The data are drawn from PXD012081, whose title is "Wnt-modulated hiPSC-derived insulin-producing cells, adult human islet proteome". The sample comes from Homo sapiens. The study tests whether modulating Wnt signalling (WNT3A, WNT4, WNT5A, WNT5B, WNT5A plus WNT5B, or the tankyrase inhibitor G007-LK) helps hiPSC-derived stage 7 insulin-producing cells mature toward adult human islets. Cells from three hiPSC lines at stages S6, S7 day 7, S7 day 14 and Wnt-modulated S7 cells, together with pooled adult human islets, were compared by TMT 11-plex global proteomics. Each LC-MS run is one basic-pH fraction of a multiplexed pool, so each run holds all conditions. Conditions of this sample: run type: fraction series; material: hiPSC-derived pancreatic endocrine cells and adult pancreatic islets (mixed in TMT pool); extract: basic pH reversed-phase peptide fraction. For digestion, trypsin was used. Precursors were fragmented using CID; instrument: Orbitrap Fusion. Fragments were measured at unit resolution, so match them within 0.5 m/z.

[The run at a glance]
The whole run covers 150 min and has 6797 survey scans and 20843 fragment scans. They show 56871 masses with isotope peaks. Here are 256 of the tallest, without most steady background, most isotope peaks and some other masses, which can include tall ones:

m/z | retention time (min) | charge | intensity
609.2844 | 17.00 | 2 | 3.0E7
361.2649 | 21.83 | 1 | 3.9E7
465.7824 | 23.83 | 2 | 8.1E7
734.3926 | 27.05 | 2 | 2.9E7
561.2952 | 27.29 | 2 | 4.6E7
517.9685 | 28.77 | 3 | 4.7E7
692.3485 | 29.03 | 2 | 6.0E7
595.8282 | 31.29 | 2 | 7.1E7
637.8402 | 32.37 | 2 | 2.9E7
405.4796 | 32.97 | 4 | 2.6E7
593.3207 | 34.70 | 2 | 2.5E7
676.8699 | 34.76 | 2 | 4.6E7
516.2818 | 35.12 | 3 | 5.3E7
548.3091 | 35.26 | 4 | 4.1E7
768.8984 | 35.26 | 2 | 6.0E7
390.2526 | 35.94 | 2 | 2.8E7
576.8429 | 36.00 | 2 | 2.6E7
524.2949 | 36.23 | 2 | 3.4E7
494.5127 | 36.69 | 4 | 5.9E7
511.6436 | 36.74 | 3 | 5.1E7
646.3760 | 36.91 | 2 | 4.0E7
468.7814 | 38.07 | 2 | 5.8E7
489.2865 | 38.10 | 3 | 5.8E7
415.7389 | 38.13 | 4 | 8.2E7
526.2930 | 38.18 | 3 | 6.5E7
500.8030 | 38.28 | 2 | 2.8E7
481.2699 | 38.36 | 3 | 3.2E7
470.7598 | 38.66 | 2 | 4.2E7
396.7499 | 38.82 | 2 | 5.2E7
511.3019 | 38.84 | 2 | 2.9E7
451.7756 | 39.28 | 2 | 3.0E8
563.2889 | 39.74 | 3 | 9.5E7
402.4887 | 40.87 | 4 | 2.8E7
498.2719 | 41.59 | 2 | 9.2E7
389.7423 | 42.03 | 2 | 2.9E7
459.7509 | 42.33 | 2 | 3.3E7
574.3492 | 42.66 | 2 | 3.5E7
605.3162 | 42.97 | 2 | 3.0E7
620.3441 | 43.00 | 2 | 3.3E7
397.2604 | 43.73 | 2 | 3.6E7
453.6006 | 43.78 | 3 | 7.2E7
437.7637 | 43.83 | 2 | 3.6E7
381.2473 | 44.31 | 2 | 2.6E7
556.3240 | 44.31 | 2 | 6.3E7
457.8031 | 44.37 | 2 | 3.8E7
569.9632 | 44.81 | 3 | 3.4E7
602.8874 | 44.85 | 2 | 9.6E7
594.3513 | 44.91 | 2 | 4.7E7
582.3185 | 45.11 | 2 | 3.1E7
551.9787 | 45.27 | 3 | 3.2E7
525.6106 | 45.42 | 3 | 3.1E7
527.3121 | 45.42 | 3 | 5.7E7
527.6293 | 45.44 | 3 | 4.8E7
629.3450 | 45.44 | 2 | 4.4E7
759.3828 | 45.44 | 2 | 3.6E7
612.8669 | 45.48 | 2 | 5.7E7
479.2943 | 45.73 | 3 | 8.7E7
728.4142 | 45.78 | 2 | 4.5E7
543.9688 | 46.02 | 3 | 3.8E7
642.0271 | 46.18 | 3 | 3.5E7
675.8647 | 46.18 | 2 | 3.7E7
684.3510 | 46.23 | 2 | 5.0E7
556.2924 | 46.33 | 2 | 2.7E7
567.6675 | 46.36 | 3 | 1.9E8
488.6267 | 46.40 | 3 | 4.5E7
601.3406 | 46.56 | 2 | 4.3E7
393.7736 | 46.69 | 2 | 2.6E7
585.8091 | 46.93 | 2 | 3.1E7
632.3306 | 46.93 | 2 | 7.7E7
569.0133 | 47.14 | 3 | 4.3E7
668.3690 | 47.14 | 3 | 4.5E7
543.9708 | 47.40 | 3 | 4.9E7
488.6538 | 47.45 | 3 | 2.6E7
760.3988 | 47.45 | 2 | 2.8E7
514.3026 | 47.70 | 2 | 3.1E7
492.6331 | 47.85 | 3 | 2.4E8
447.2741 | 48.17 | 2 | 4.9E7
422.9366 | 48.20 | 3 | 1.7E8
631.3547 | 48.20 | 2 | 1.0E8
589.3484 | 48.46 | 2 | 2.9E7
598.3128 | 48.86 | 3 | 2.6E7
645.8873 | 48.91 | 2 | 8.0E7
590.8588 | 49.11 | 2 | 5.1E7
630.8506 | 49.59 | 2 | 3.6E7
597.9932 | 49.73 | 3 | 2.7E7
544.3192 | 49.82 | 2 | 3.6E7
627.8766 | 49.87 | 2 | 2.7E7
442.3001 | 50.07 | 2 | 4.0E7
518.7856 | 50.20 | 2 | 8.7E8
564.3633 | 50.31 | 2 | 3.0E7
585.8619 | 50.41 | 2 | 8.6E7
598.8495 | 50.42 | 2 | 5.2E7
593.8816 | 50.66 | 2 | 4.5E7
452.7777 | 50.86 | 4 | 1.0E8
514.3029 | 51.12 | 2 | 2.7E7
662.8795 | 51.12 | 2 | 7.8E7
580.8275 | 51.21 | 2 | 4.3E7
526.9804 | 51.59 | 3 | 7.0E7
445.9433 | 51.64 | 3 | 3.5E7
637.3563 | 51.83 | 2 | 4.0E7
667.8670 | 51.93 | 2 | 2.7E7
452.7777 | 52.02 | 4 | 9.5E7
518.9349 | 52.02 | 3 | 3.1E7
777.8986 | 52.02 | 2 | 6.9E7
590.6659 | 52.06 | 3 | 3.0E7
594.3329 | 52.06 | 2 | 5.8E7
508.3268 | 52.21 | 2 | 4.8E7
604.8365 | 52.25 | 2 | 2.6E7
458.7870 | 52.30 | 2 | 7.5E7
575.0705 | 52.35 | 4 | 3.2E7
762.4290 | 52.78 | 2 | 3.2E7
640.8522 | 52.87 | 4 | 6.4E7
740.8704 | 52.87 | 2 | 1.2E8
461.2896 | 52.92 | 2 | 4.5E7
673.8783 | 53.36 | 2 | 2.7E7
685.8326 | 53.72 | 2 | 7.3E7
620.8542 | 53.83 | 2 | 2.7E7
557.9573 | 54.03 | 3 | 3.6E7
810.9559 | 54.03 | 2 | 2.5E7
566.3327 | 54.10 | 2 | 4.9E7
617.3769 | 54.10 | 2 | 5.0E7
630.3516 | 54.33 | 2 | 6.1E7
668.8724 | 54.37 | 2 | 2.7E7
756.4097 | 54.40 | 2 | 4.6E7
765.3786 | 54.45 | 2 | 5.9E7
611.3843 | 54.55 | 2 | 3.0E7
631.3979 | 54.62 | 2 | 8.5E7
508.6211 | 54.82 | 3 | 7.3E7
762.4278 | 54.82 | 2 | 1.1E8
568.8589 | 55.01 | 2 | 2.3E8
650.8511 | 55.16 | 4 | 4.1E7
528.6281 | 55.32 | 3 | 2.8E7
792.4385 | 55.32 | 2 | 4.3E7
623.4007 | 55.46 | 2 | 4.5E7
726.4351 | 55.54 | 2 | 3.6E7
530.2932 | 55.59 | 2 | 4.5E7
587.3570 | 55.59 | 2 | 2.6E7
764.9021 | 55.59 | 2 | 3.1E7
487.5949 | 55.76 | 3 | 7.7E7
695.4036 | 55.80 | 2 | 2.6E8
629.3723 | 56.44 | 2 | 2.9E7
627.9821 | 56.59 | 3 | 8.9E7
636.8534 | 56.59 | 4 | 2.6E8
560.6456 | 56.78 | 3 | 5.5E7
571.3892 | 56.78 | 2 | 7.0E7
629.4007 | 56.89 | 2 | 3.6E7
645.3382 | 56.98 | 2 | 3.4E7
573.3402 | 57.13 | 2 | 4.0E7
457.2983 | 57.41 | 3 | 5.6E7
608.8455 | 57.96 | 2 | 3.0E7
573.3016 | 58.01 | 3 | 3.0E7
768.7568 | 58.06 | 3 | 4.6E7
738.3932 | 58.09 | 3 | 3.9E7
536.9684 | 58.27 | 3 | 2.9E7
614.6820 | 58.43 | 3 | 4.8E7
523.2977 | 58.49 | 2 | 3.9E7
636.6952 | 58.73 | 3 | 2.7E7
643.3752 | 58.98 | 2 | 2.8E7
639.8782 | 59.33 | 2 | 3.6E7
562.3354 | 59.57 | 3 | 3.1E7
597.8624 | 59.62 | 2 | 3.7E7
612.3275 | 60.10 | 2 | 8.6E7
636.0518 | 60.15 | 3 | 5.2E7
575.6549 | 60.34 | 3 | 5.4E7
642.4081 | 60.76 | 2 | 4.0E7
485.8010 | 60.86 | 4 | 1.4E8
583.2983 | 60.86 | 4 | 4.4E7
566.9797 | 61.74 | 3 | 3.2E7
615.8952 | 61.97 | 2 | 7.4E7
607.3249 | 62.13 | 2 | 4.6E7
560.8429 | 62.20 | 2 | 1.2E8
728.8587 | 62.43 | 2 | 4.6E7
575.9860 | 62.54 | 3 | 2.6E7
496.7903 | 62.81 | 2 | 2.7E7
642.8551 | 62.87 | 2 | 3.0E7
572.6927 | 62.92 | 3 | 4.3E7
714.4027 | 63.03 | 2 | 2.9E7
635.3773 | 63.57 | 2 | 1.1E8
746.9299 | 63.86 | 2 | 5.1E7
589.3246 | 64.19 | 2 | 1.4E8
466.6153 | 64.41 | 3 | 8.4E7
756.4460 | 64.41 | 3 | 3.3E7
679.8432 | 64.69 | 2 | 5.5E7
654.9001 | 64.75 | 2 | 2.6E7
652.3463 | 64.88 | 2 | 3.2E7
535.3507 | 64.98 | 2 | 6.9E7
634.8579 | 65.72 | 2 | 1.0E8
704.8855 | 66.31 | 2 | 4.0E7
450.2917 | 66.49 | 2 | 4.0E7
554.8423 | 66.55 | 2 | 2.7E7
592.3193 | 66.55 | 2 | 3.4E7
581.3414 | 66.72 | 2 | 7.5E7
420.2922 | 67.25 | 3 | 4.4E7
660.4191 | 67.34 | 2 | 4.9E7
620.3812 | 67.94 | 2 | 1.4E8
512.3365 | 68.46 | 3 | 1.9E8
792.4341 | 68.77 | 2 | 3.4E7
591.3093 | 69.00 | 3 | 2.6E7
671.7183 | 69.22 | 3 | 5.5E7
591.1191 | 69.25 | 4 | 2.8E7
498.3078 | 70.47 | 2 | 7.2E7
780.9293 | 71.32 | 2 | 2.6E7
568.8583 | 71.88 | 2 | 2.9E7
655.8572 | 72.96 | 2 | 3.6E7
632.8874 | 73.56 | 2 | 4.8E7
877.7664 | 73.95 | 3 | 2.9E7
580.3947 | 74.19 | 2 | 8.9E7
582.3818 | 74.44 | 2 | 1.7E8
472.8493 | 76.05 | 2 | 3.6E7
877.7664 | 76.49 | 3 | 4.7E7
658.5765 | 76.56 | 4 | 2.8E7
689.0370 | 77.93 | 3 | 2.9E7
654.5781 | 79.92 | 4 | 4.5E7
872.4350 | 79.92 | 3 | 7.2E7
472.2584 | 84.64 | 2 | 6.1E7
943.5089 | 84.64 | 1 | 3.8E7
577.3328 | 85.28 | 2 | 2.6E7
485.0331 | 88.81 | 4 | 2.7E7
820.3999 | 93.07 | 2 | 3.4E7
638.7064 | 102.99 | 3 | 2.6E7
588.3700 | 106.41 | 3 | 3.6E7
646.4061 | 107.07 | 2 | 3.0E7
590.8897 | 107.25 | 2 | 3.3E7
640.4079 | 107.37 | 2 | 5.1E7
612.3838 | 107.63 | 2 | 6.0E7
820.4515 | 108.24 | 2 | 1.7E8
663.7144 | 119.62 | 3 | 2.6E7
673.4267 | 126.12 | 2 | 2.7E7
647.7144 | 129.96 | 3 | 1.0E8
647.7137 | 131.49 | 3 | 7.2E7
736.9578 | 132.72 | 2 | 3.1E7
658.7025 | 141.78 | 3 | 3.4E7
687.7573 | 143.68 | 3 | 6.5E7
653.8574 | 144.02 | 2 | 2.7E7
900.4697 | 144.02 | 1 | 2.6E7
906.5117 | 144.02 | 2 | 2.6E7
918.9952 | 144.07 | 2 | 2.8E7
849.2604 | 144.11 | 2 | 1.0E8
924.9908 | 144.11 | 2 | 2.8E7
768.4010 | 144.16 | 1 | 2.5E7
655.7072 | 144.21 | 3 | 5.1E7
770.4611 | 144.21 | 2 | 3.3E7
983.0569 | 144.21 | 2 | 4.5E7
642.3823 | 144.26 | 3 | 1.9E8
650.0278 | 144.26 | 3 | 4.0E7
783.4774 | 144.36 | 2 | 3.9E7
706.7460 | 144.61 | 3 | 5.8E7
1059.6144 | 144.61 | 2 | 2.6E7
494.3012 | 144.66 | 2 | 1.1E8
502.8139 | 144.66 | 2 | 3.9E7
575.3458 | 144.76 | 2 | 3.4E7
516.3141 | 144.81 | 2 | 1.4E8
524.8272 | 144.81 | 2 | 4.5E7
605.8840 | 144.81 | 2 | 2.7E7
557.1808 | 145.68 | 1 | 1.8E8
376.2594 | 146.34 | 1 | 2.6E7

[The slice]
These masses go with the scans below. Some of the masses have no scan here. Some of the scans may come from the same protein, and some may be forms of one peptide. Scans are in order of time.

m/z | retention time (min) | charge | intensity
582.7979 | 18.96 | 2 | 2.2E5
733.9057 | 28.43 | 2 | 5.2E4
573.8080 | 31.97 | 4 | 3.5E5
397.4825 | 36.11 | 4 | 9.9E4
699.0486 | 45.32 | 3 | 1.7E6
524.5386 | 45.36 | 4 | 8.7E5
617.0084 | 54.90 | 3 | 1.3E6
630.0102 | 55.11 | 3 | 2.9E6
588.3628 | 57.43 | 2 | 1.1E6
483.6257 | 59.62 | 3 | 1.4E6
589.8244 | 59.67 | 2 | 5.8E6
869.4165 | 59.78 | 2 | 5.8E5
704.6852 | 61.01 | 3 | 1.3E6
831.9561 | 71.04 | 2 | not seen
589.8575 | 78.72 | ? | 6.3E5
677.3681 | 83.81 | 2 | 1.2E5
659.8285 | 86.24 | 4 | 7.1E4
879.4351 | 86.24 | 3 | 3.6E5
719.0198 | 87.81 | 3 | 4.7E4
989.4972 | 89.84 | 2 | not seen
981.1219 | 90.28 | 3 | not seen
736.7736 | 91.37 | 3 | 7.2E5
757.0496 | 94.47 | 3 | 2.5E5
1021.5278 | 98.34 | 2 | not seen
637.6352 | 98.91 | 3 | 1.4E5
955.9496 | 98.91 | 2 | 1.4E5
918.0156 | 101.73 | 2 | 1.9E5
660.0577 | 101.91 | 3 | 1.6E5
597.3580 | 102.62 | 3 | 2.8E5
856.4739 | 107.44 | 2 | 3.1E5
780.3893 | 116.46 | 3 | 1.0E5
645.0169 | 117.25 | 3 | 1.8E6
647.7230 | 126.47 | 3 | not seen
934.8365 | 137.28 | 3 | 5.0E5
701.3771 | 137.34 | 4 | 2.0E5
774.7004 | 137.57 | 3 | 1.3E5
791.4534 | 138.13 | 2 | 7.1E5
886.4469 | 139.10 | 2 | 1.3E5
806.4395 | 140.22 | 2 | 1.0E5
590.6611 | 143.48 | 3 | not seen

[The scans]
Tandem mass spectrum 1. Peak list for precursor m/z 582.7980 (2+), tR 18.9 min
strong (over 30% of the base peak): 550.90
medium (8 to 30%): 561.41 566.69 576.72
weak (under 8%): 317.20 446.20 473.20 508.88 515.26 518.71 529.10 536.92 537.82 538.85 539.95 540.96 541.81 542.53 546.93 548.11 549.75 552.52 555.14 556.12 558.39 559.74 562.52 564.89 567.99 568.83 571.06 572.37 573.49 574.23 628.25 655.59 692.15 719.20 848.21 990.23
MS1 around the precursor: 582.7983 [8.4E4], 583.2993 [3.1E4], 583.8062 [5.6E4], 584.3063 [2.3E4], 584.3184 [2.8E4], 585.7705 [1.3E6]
Peak identities:
561.41 → y5
446.20 → y4
562.52 → y5 13C
719.20 → b4
Peptide call: (tmt)-LNM(ox)DEAAR
ID confidence: 90%
Other candidates: none
From: Retinoblastoma-like protein 2 (RBL2, Q08999)

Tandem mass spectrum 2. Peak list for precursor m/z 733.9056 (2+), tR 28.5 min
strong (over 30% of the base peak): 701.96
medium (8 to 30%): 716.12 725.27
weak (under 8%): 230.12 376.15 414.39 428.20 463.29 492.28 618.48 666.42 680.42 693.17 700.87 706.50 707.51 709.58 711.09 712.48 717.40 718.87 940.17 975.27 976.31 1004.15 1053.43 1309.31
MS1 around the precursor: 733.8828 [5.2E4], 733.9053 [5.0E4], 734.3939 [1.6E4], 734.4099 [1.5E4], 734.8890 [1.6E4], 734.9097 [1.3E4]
Peak identities:
725.27 → precursor-H2O++
618.48 → y4
414.39 → b2
Peptide call: (tmt)-ALSM(ox)NSGNAK(tmt)
ID confidence: 90%
Other candidates: none
From: Electroneutral sodium bicarbonate exchanger 1 (SLC4A8, Q2Y0W8)

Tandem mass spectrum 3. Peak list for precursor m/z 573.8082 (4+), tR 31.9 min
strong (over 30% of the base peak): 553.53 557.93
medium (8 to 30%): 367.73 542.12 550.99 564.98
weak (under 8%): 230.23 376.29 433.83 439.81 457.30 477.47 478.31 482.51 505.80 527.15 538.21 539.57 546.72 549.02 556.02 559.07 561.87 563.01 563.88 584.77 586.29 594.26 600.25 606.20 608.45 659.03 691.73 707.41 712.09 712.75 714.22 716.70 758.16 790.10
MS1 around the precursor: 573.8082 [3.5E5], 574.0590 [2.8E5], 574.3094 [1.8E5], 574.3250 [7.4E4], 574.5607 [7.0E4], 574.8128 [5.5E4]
Peak identities:
550.99 → y5++
608.45 → y6++
659.03 → y7++
586.29 → b3
714.22 → b4
477.47 → y2
457.30 → b2
376.29 → y1
Peptide call: (tmt)-NIEQM(ox)DTDHK(tmt)ETK(tmt)
ID confidence: 99%
Other candidates: none
From: Thyroid receptor-interacting protein 11 (TRIP11, Q15643)

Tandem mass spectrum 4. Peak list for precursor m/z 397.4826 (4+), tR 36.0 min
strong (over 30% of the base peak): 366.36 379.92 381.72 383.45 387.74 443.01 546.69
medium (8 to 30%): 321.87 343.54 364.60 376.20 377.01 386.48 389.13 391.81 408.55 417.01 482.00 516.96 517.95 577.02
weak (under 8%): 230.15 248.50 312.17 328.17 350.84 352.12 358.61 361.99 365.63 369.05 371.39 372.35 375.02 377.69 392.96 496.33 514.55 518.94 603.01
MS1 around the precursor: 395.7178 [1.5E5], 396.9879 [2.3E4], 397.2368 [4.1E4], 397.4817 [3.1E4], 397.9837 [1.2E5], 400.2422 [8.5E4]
Peak identities:
546.69 → b5++
383.45 → y3
408.55 → b3++
482.00 → b4++
343.54 → b1
603.01 → b6++
496.33 → y4
Peptide call: (tmt)-LK(tmt)DM(ox)ELAHR
ID confidence: 99%
Other candidates: none
From: Rho guanine nucleotide exchange factor 11 (ARHGEF11, O15085)

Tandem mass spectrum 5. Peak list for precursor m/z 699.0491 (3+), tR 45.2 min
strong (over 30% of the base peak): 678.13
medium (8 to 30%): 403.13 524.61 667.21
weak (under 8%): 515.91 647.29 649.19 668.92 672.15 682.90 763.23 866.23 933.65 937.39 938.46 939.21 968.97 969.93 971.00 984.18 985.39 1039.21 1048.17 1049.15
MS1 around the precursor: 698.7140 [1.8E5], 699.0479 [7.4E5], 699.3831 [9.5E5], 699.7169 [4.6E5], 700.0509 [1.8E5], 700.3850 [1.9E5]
Peak identities:
667.21 → y8++
524.61 → b8++
403.13 → y3++
763.23 → b5
Peptide call: (tmt)-AM(ox)AEDLGDQDK(tmt)AK(tmt)
ID confidence: 90%
Other candidates: none
From: RNA polymerase-associated protein RTF1 homolog (RTF1, Q92541)

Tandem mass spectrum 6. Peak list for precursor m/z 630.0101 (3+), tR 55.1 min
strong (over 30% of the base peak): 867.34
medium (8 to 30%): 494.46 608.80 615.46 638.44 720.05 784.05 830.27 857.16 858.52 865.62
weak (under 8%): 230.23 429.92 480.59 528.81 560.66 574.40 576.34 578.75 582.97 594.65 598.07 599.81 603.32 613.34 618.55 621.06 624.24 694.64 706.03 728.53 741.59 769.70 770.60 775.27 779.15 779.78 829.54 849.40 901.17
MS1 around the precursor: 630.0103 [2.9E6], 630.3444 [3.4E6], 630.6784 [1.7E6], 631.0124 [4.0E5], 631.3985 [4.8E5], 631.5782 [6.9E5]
Peak identities:
784.05 → b9++
858.52 → b4
720.05 → b8++
494.46 → b5++
857.16 → b10++
638.44 → b7++
574.40 → b6++
429.92 → b4++
613.34 → y4
Peptide call: (tmt)-TGIK(tmt)EC(cam)QYQFR
ID confidence: 99%
Other candidates: none
From: Protein Wnt-5a (WNT5A, P41221)

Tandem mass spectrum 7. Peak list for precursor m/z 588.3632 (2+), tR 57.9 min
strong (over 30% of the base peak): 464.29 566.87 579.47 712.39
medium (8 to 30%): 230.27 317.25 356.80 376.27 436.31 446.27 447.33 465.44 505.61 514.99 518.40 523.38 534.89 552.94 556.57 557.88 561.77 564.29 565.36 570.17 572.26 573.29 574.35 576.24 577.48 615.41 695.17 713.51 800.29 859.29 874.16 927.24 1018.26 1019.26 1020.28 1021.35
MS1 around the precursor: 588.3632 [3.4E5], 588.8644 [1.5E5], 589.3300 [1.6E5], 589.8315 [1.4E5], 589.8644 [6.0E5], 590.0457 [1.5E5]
Peak identities:
712.39 → y5
579.47 → precursor-H2O++
464.29 → b2
376.27 → y1
317.25 → b1
615.41 → y4
436.31 → a2
356.80 → y5++
713.51 → y5 13C
446.27 → b2-H2O
447.33 → y2
465.44 → b2 13C
518.40 → y3
Peptide call: (tmt)-SFPPAAK(tmt)
ID confidence: 99%
Other candidates: none
From: DNA ligase 3 (LIG3, P49916)

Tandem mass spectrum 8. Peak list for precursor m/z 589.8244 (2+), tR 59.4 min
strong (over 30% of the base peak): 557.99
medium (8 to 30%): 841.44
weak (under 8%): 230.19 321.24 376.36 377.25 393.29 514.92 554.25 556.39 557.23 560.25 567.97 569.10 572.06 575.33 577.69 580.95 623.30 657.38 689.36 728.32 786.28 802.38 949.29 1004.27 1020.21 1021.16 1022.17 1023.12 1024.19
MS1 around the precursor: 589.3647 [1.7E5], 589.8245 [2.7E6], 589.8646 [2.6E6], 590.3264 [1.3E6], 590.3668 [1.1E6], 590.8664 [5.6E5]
Peak identities:
841.44 → b5
728.32 → b4
580.95 → precursor-H2O++
786.28 → y6
1004.27 → b6
393.29 → b1
Peptide call: (tmt)-YYTALYR
ID confidence: 90%
Other candidates: none
From: CCAAT/enhancer-binding protein zeta (CEBPZ, Q03701)

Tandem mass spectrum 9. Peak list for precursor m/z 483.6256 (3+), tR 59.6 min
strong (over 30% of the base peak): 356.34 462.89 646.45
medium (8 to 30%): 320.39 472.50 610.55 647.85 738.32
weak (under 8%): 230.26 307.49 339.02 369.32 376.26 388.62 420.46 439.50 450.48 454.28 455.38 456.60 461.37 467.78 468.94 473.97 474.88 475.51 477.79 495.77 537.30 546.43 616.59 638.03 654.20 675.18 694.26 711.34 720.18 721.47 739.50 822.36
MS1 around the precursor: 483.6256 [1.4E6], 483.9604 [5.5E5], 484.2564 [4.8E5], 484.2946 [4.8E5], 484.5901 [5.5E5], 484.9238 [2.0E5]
Peak identities:
356.34 → b4++
462.89 → y2
738.32 → y4
610.55 → y3
739.50 → y4 13C
376.26 → y1
711.34 → b4
537.30 → b7++
Peptide call: (tmt)-RLPDQFSK(tmt)
ID confidence: 99%
Other candidates: none
From: Rap guanine nucleotide exchange factor 6 (RAPGEF6, Q8TEU7)

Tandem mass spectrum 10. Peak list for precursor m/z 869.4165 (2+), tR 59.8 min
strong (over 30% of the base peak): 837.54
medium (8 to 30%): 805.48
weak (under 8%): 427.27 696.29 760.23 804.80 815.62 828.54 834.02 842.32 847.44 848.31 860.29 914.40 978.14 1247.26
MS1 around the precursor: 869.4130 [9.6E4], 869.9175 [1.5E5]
Peak identities:
760.23 → b5
978.14 → y8
Peptide call: (tmt)-M(ox)NPGDLQWM(ox)TAGR
ID confidence: 60%
Other candidates: none
From: Pirin (PIR, O00625), if the peptide is right

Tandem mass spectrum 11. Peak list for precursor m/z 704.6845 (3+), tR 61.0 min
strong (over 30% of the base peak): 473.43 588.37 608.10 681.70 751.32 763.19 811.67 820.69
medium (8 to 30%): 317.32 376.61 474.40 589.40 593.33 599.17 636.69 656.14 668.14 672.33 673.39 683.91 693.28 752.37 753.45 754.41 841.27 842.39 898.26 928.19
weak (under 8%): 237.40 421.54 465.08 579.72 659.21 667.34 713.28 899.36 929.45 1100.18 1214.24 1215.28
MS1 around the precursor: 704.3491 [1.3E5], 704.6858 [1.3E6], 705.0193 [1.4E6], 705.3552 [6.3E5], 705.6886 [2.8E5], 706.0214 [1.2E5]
Peak identities:
681.70 → b15++
473.43 → y2
763.19 → b16++
751.32 → y4
588.37 → y3
608.10 → b14++
820.69 → b17++
599.17 → b5
752.37 → y4 13C
841.27 → b9
474.40 → y2 13C
589.40 → y3 13C
656.14 → b6
842.39 → b9 13C
636.69 → y10++
898.26 → y5 or y18++
928.19 → b10
713.28 → b7
1214.24 → b14
421.54 → b9++
237.40 → y2++
1100.18 → b12
1215.28 → b14 13C
465.08 → b10++
Peptide call: (tmt)-SPGGAGGGASGDGGFYDPK(tmt)
ID confidence: 99%
Other candidates: none
From: Isoform Alpha of Nectin-2 (NECTIN2, Q92692-2)

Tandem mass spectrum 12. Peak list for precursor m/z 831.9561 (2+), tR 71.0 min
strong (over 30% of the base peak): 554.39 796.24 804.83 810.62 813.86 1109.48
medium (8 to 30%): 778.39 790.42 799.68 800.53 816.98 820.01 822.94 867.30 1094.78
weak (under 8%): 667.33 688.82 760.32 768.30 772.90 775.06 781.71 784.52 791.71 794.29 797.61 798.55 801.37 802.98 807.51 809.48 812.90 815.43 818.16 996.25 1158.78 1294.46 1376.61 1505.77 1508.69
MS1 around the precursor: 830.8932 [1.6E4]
Peak identities:
796.24 → b6
554.39 → b4 or y6
1109.48 → y11
822.94 → precursor-H2O++
867.30 → y9
778.39 → b6-H2O
667.33 → b5
768.30 → a6
1376.61 → y14
996.25 → y10
1294.46 → b12
688.82 → y14++
Peptide call: (tmt)-GPGLLEPTDAGGPPR
ID confidence: 90%
Other candidates: none
From: Scavenger receptor class F member 2 (SCARF2, Q96GP6)

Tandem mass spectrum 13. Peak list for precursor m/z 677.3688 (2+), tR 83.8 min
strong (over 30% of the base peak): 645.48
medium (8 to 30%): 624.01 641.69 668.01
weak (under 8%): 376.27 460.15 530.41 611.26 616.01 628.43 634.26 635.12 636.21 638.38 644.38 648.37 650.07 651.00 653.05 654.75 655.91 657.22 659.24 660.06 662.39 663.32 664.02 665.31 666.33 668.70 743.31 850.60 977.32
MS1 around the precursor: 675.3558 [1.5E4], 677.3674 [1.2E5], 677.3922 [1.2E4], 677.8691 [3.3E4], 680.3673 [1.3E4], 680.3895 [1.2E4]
Peak identities:
650.07 → b4-H2O
Peptide call: (tmt)-M(ox)SFGFYK(tmt)
ID confidence: 90%
Other candidates: none
From: Uncharacterized protein KIAA0930 (KIAA0930, Q6ICG6)

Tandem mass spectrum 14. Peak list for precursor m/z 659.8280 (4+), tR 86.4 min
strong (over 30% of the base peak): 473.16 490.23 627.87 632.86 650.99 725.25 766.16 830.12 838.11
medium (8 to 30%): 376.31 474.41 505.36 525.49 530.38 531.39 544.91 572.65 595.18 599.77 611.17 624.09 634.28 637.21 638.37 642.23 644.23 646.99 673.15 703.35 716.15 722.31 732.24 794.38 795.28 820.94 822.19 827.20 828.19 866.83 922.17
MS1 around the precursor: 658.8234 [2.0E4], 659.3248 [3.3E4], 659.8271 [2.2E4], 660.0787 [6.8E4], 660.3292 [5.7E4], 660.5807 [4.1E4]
Peak identities:
830.12 → b13++
725.25 → b11++
838.11 → y12++
473.16 → b3
766.16 → y10++
794.38 → y4 or y11++
376.31 → y1
505.36 → y2
722.31 → y16+++
634.28 → y3
922.17 → b15++
673.15 → y9++
544.91 → b9-H2O++
646.99 → b10++
732.24 → b5
Peptide call: (tmt)-GDAVC(cam)TESGWRPLPSC(cam)EEK(tmt)
ID confidence: 99%
Other candidates: none
From: Complement factor H (CFH, P08603)

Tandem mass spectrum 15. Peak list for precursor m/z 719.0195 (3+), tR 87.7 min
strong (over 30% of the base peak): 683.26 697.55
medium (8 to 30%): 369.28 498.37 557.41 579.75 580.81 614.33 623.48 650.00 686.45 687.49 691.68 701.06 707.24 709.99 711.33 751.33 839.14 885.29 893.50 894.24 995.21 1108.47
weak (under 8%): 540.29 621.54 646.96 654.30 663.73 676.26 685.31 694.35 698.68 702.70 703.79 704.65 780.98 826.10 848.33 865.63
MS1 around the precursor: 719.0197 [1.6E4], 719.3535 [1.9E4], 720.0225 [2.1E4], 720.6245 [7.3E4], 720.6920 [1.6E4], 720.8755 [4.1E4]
Peak identities:
614.33 → b9-H2O++
498.37 → b7++
650.00 → b10-H2O++
711.33 → y8
369.28 → y3
751.33 → b12++
894.24 → b16++
839.14 → y9
623.48 → b9++
540.29 → y6
865.63 → b15++
848.33 → b6
685.31 → b5
694.35 → y8-NH3
Peptide call: (tmt)-LGGLDYM(ox)YSAQGNGGGPPR
ID confidence: 90%
Other candidates: none
From: N-terminal kinase-like protein (SCYL1, Q96KG9)

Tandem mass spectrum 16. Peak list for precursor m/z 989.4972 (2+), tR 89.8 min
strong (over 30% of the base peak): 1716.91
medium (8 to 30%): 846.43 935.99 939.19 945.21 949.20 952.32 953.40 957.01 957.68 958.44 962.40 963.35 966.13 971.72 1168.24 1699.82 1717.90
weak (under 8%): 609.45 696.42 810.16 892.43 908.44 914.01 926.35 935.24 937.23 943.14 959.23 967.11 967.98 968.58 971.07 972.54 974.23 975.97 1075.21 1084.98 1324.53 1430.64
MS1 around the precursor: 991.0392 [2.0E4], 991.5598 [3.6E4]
Peak identities:
1716.91 → b14
1717.90 → b14 13C
846.43 → y15++
939.19 → y8
1324.53 → b11
810.16 → y7
892.43 → b7
Peptide call: (tmt)-GPPQSPVFEGVYNN(deam)SR
ID confidence: 95%
Other candidates: (tmt)-GPPQSPVFEGVYN(deam)NSR - 5%
The peaks do not settle the modification site.
From: Ataxin-2-like protein (ATXN2L, Q8WWM7)

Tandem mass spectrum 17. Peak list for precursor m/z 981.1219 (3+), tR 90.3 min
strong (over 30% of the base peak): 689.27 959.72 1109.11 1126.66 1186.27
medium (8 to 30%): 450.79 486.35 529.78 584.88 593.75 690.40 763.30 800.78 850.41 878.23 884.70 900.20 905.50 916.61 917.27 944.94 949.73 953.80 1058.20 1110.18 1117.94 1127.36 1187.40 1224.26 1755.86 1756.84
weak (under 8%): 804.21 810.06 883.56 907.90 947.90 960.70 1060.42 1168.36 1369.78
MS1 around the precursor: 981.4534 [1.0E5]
Peak identities:
689.27 → y6
1126.66 → b19++
1186.27 → b9
1109.11 → y10
916.61 → b15++
1224.26 → y11
593.75 → b9++
905.50 → y8
878.23 → y16++
1117.94 → b19-H2O++
900.20 → b6
763.30 → b5
486.35 → b7++
850.41 → b14-H2O++
800.78 → b13-H2O++
690.40 → y6 13C
1110.18 → y10 13C
1187.40 → b9 13C
450.79 → b6++
529.78 → b8++
1058.20 → b8
810.06 → b13++
804.21 → y7
1060.42 → b18-H2O++
1168.36 → b9-H2O
907.90 → b15-H2O++
Peptide call: (tmt)-VGETFHASQPSM(ox)TVDGFTDPSNSER
ID confidence: 90%
Other candidates: none
From: Mothers against decapentaplegic homolog 3 (SMAD3, P84022)

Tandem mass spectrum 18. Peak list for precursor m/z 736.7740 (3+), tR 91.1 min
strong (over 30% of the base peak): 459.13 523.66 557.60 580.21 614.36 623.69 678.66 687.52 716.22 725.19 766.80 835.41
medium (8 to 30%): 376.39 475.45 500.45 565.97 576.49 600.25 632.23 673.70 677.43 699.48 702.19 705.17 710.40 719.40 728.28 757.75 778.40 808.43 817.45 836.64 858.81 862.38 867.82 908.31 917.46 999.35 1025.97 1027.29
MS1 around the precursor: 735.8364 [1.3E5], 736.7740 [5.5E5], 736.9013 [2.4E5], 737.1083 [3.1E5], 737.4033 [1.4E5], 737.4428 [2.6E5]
Peak identities:
687.52 → b8++
459.13 → b4++
716.22 → b9++
678.66 → b8-H2O++
580.21 → b6++
523.66 → b5++
623.69 → b7++
766.80 → b10++
835.41 → y6
677.43 → y4
376.39 → y1
576.49 → y3
908.31 → b13-H2O++
858.81 → b12-H2O++
475.45 → y2
757.75 → b10-H2O++
867.82 → b12++
Peptide call: (tmt)-K(tmt)TLDELSQGTTTVK(tmt)
ID confidence: 99%
Other candidates: none
From: Epiplakin (EPPK1, P58107)

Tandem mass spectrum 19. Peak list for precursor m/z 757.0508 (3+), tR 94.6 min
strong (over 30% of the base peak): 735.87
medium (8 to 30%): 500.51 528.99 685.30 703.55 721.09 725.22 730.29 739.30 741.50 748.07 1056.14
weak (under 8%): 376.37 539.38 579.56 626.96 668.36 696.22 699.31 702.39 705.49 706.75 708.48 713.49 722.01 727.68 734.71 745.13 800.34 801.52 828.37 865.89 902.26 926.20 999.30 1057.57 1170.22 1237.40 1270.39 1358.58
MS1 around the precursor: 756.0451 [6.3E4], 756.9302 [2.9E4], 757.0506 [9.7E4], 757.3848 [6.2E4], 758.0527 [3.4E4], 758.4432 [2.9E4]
Peak identities:
500.51 → y6++
528.99 → y7++
539.38 → y2
902.26 → y5
668.36 → y3
376.37 → y1
999.30 → y6
1270.39 → b9
926.20 → b6
Peptide call: (tmt)-SGM(ox)IEYWTGPPHEYK(tmt)
ID confidence: 99%
Other candidates: none
From: Peptidylprolyl isomerase domain and WD repeat-containing protein 1 (PPWD1, Q96BP3)

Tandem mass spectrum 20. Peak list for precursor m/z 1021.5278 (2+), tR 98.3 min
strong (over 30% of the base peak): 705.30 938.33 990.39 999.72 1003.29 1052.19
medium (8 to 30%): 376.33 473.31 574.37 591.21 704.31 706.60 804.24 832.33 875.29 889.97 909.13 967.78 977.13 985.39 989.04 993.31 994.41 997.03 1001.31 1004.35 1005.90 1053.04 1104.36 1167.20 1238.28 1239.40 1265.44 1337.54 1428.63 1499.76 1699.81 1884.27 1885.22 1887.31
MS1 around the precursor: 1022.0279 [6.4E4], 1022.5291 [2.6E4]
Peak identities:
990.39 → b7
1052.19 → y7
938.33 → y6
705.30 → b4
804.24 → b5
1238.28 → y9
1104.36 → b8
591.21 → y3
875.29 → b6
1167.20 → y8
574.37 → b3 or y3-NH3
1053.04 → y7 13C
1699.81 → y13
376.33 → y1
1337.54 → y10
1239.40 → y9 13C
Peptide call: (tmt)-LC(cam)AMVADNPSYNTK(tmt)
ID confidence: 99%
Other candidates: none
From: DNA ligase 3 (LIG3, P49916)

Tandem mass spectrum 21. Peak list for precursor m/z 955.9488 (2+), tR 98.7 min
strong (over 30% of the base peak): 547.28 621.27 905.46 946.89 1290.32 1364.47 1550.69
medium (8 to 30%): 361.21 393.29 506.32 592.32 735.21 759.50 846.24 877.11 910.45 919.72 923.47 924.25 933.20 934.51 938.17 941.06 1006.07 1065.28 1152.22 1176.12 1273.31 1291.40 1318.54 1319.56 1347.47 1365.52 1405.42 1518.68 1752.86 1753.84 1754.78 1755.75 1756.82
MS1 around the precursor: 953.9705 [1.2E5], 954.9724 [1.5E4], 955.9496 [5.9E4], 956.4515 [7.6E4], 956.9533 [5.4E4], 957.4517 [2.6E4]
Peak identities:
1364.47 → b10
1290.32 → y11
547.28 → y4
621.27 → b3
946.89 → precursor-H2O++
905.46 → b6
1550.69 → b12
361.21 → y2
1365.52 → b10 13C
1291.40 → y11 13C
1065.28 → b7
1518.68 → y13
1405.42 → y12
759.50 → y6
393.29 → b1
846.24 → y7
735.21 → b4
506.32 → b2
1347.47 → b10-NH3
Peptide call: (tmt)-YLDNGLC(cam)SPDGEWR
ID confidence: 99%
Other candidates: none
From: Alpha-L-iduronidase (IDUA, P35475)

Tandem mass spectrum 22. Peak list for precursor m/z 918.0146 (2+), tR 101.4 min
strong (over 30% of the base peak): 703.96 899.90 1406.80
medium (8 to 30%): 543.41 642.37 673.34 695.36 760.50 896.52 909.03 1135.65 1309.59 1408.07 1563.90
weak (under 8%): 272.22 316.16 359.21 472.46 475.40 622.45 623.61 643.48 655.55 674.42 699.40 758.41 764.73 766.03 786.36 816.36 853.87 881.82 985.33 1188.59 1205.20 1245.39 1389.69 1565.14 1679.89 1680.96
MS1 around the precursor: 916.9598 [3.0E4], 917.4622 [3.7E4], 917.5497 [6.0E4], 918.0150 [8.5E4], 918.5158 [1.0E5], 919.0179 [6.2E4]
Peak identities:
703.96 → y10++
1406.80 → y10
760.50 → y11++
1563.90 → b12
909.03 → precursor-H2O++
1309.59 → y9
695.36 → y10-H2O++ or y10-NH3++
655.55 → y9++
985.33 → y6
758.41 → y4
272.22 → y2
1389.69 → y10-NH3
316.16 → b3
Peptide call: (ac)-SGELPPNINIK(tmt)EPR
ID confidence: 99%
Other candidates: none
From: Sideroflexin-1 (SFXN1, Q9H9B4)

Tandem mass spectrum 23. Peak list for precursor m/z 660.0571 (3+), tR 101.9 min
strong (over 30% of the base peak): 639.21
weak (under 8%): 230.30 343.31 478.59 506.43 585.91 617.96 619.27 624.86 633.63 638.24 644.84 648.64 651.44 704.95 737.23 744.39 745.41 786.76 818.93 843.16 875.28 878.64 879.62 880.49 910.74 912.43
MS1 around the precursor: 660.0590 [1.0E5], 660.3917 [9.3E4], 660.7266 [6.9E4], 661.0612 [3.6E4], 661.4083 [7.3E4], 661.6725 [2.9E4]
Peak identities:
818.93 → y13++
910.74 → b6
744.39 → y5
745.41 → y5 13C
Peptide call: (tmt)-IYISGM(ox)APRPSLAK(tmt)
ID confidence: 90%
Other candidates: none
From: Vitronectin (VTN, P04004)

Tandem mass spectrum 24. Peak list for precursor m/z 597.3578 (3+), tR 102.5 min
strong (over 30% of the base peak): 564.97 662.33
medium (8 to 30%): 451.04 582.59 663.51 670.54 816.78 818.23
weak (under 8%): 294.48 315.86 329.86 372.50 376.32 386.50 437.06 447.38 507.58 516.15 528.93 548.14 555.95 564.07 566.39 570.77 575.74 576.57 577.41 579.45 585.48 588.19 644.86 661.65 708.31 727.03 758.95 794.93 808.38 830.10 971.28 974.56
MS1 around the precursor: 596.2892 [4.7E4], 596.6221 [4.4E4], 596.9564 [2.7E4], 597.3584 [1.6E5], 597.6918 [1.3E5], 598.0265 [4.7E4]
Peak identities:
564.97 → b6++ or y4
662.33 → y5
663.51 → y5 13C
670.54 → b8++
451.04 → y3
808.38 → b10++
727.03 → b9++
329.86 → b2++
Peptide call: (tmt)-K(tmt)ALELDPNLYR
ID confidence: 99%
Other candidates: none
From: Myosin-11 (MYH11, P35749)

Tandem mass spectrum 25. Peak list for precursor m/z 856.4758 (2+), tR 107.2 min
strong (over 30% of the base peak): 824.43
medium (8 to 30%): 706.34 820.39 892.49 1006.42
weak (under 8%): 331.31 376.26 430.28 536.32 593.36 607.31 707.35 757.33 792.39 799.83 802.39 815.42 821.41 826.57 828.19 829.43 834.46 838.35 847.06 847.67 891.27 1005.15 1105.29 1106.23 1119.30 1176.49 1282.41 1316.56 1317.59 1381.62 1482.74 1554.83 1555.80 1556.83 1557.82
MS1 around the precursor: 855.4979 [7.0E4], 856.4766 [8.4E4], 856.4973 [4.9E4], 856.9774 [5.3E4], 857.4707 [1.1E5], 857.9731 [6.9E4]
Peak identities:
1006.42 → b7
706.34 → y4
892.49 → y6
820.39 → b5
1282.41 → y9
607.31 → y3
1381.62 → y10
802.39 → b5-H2O
536.32 → y2
331.31 → b1
430.28 → b2
891.27 → b6
593.36 → b3
1176.49 → b9
376.26 → y1
792.39 → a5
Peptide call: (tmt)-TVYNLADVAC(cam)K(tmt)
ID confidence: 99%
Other candidates: none
From: Protein Wnt-5a (WNT5A, P41221)

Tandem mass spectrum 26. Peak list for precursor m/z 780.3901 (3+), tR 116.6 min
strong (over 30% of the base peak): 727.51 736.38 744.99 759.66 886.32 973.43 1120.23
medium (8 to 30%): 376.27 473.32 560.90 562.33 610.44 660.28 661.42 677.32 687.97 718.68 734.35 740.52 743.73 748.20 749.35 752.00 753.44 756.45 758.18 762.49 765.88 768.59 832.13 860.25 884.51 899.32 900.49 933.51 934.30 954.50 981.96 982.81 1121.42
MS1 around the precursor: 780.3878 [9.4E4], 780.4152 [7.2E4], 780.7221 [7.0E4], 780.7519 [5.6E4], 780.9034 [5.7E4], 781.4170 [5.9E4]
Peak identities:
1120.23 → b7
973.43 → b6
677.32 → y4
610.44 → y10++
660.28 → y4-NH3
376.27 → y1
1121.42 → b7 13C
562.33 → y3
748.20 → y5
740.52 → y12++
832.13 → b13++
752.00 → b11-H2O++
860.25 → b5
982.81 → b16++
Peptide call: (tmt)-LC(cam)DLEIM(ox)PSSEAADGEK(tmt)
ID confidence: 90%
Other candidates: none
From: GRIP and coiled-coil domain-containing protein 1 (GCC1, Q96CN9)

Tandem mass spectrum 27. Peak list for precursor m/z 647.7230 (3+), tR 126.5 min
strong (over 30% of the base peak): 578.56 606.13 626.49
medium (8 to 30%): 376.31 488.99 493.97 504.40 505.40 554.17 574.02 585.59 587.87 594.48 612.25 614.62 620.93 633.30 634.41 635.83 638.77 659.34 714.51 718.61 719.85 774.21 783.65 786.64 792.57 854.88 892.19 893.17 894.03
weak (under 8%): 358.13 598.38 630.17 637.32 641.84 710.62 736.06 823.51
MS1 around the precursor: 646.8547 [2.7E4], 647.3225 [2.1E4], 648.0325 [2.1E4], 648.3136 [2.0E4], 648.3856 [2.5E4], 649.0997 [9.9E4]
Peak identities:
578.56 → y8++
786.64 → b5
635.83 → y9++
585.59 → b8++
659.34 → y4
376.31 → y1
792.57 → y12++
505.40 → y2
783.65 → b12++ or y12-H2O++
736.06 → y11++
Peptide call: (tmt)-QLSLDINRLPGEK(tmt)
ID confidence: 99%
Other candidates: none
From: Bromodomain-containing protein 3 (BRD3, Q15059)

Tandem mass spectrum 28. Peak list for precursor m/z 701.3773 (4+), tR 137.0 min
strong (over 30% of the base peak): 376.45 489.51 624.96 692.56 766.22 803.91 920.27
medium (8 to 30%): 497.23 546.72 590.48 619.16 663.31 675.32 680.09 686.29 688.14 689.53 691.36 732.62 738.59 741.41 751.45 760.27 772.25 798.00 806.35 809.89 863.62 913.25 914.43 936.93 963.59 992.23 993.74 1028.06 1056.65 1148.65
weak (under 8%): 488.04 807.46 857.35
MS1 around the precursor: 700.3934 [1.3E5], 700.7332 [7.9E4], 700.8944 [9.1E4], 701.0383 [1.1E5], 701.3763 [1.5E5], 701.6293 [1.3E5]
Peak identities:
376.45 → y1
489.51 → y2
920.27 → b14++
913.25 → b6
1028.06 → b16++
691.36 → y4
741.41 → b11++
1148.65 → b19-H2O++
863.62 → b13++
1056.65 → b17++
663.31 → b10++
914.43 → b6 13C
963.59 → b15++
590.48 → y3
Peptide call: (tmt)-VPNEEDPSLDRPFISEGTTLK(tmt)
ID confidence: 99%
Other candidates: none
From: TGF-beta receptor type-1 (TGFBR1, P36897)

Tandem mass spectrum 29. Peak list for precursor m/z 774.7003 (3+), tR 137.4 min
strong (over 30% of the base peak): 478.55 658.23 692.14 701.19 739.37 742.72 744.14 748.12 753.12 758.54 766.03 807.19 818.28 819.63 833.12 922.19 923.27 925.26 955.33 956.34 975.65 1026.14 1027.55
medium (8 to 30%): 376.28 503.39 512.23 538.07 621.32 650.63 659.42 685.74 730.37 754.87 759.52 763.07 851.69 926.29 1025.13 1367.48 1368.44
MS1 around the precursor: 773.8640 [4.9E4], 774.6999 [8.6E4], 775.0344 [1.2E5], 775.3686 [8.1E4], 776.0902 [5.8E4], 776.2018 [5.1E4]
Peak identities:
701.19 → y11++
818.28 → y6
753.12 → b11++
955.33 → y7
922.19 → b6
975.65 → b14++
807.19 → b5
658.23 → y5
956.34 → y7 13C
758.54 → y12++
923.27 → b6 13C
692.14 → b4
833.12 → b12++
621.32 → b3
1367.48 → b10
1368.44 → b10 13C
1025.13 → b15++
512.23 → b7++
650.63 → y10++
851.69 → y14++
659.42 → y5 13C
Peptide call: (tmt)-DFEADDTC(cam)LAHC(cam)WVVVR
ID confidence: 99%
Other candidates: none
From: Probable tRNA(His) guanylyltransferase (THG1L, Q9NWX6)

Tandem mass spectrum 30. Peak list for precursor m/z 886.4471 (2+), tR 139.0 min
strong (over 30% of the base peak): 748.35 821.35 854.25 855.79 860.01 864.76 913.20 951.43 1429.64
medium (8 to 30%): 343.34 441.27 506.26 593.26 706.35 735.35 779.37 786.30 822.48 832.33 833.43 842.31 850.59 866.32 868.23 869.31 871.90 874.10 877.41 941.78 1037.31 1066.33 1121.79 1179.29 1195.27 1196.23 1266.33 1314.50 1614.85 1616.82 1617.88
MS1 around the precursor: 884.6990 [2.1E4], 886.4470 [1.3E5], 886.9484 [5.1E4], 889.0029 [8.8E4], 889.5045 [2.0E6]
Peak identities:
951.43 → y7
821.35 → b5
1429.64 → y11
735.35 → y5
1314.50 → b9
877.41 → precursor-H2O++
1037.31 → b7
1066.33 → y8
1266.33 → y10
343.34 → b1
506.26 → b2
593.26 → b3
822.48 → b5 13C
706.35 → b4
1179.29 → y9
441.27 → y3-NH3
Peptide call: (tmt)-LYSIDSEYNPWR
ID confidence: 99%
Other candidates: none
From: E3 ubiquitin-protein ligase UBR3 (UBR3, Q6ZT12)

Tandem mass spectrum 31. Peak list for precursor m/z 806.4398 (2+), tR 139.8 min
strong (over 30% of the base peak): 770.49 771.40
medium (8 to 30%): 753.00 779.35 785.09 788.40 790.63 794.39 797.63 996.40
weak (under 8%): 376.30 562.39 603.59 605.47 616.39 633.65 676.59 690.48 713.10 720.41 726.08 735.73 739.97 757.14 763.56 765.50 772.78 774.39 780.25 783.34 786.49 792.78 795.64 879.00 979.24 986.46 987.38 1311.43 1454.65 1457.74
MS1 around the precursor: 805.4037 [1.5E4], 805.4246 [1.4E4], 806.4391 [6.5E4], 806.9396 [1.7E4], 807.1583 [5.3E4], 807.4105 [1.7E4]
Peak identities:
797.63 → precursor-H2O++
996.40 → b7
605.47 → a4
562.39 → b3
720.41 → b5
Peptide call: (tmt)-AFNASFELSQLR
ID confidence: 90%
Other candidates: none
From: Bridge-like lipid transfer protein family member 3B (BLTP3B, A0JNW5)

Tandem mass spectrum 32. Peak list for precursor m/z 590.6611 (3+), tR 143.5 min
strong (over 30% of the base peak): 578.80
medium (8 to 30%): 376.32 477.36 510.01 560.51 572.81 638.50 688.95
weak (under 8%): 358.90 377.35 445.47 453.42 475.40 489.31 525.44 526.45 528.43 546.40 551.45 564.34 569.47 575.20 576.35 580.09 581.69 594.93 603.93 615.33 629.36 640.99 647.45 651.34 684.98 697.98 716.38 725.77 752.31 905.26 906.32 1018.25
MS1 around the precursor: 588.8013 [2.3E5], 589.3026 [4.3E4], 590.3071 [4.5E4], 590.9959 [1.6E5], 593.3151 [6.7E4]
Peak identities:
688.95 → b12-H2O++
560.51 → b9++
376.32 → y1
510.01 → b8++
638.50 → b11-H2O++
477.36 → y2
564.34 → y3
453.42 → b7++
697.98 → b12++
905.26 → b7
752.31 → y5
651.34 → y4
377.35 → y1 13C
603.93 → b10++
906.32 → b7 13C
Peptide call: (tmt)-GGDLFDAITSSTK(tmt)
ID confidence: 99%
Other candidates: none
From: Serine/threonine-protein kinase DCLK2 (DCLK2, Q8N568)

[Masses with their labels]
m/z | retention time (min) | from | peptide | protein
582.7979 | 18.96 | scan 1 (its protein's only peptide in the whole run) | (tmt)-LNM(ox)DEAAR | RBL2 (rests on one peptide)
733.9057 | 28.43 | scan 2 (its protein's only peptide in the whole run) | (tmt)-ALSM(ox)NSGNAK(tmt) | SLC4A8 (rests on one peptide)
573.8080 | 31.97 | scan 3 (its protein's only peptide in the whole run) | (tmt)-NIEQM(ox)DTDHK(tmt)ETK(tmt) | TRIP11 (rests on one peptide)
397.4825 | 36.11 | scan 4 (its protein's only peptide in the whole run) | (tmt)-LK(tmt)DM(ox)ELAHR | ARHGEF11 (rests on one peptide)
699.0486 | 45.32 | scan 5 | (tmt)-AM(ox)AEDLGDQDK(tmt)AK(tmt) | RTF1
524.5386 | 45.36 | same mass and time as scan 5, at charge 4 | (tmt)-AM(ox)AEDLGDQDK(tmt)AK(tmt) | RTF1
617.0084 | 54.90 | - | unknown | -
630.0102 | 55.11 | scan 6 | (tmt)-TGIK(tmt)EC(cam)QYQFR | WNT5A
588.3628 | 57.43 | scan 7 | (tmt)-SFPPAAK(tmt) | LIG3
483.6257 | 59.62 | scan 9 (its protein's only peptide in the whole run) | (tmt)-RLPDQFSK(tmt) | RAPGEF6 (rests on one peptide)
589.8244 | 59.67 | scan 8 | (tmt)-YYTALYR | CEBPZ
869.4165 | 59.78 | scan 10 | (tmt)-M(ox)NPGDLQWM(ox)TAGR (uncertain) | PIR, if the peptide is right
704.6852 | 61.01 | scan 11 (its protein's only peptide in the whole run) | (tmt)-SPGGAGGGASGDGGFYDPK(tmt) | NECTIN2 (rests on one peptide)
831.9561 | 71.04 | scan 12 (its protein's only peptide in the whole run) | (tmt)-GPGLLEPTDAGGPPR | SCARF2 (rests on one peptide)
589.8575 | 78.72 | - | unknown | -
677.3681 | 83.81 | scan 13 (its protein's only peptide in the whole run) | (tmt)-M(ox)SFGFYK(tmt) | KIAA0930 (rests on one peptide)
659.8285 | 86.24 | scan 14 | (tmt)-GDAVC(cam)TESGWRPLPSC(cam)EEK(tmt) | CFH
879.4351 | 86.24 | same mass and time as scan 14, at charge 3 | (tmt)-GDAVC(cam)TESGWRPLPSC(cam)EEK(tmt) | CFH
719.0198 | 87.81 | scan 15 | (tmt)-LGGLDYM(ox)YSAQGNGGGPPR | SCYL1
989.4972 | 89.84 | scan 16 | (tmt)-GPPQSPVFEGVYNN(deam)SR (site uncertain) | ATXN2L
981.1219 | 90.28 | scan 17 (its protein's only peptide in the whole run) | (tmt)-VGETFHASQPSM(ox)TVDGFTDPSNSER | SMAD3 (rests on one peptide)
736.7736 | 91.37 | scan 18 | (tmt)-K(tmt)TLDELSQGTTTVK(tmt) | EPPK1
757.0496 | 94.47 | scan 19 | (tmt)-SGM(ox)IEYWTGPPHEYK(tmt) | PPWD1
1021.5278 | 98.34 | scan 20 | (tmt)-LC(cam)AMVADNPSYNTK(tmt) | LIG3
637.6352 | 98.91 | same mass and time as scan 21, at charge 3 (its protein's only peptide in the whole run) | (tmt)-YLDNGLC(cam)SPDGEWR | IDUA (rests on one peptide)
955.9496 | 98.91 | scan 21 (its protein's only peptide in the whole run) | (tmt)-YLDNGLC(cam)SPDGEWR | IDUA (rests on one peptide)
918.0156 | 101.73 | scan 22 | (ac)-SGELPPNINIK(tmt)EPR | SFXN1
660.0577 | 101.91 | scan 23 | (tmt)-IYISGM(ox)APRPSLAK(tmt) | VTN
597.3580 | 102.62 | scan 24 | (tmt)-K(tmt)ALELDPNLYR | MYH11
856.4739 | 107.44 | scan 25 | (tmt)-TVYNLADVAC(cam)K(tmt) | WNT5A
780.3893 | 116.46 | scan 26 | (tmt)-LC(cam)DLEIM(ox)PSSEAADGEK(tmt) | GCC1
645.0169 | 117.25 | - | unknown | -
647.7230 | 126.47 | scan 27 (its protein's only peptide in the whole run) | (tmt)-QLSLDINRLPGEK(tmt) | BRD3 (rests on one peptide)
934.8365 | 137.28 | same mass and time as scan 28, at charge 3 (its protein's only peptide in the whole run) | (tmt)-VPNEEDPSLDRPFISEGTTLK(tmt) | TGFBR1 (rests on one peptide)
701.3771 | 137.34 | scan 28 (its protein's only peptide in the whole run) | (tmt)-VPNEEDPSLDRPFISEGTTLK(tmt) | TGFBR1 (rests on one peptide)
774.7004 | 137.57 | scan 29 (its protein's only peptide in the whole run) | (tmt)-DFEADDTC(cam)LAHC(cam)WVVVR | THG1L (rests on one peptide)
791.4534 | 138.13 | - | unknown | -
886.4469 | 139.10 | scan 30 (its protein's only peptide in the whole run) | (tmt)-LYSIDSEYNPWR | UBR3 (rests on one peptide)
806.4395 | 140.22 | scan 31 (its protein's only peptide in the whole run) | (tmt)-AFNASFELSQLR | BLTP3B (rests on one peptide)
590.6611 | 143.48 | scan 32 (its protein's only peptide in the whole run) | (tmt)-GGDLFDAITSSTK(tmt) | DCLK2 (rests on one peptide)

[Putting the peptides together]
- Scans 6 and 25: 2 peptides of Protein Wnt-5a (WNT5A, P41221). These scans cover residues 99-109 and 229-239 of its 380 residues.
- Scans 7 and 20: 2 peptides of DNA ligase 3 (LIG3, P49916). These scans cover residues 269-282 and 363-369 of its 1009 residues.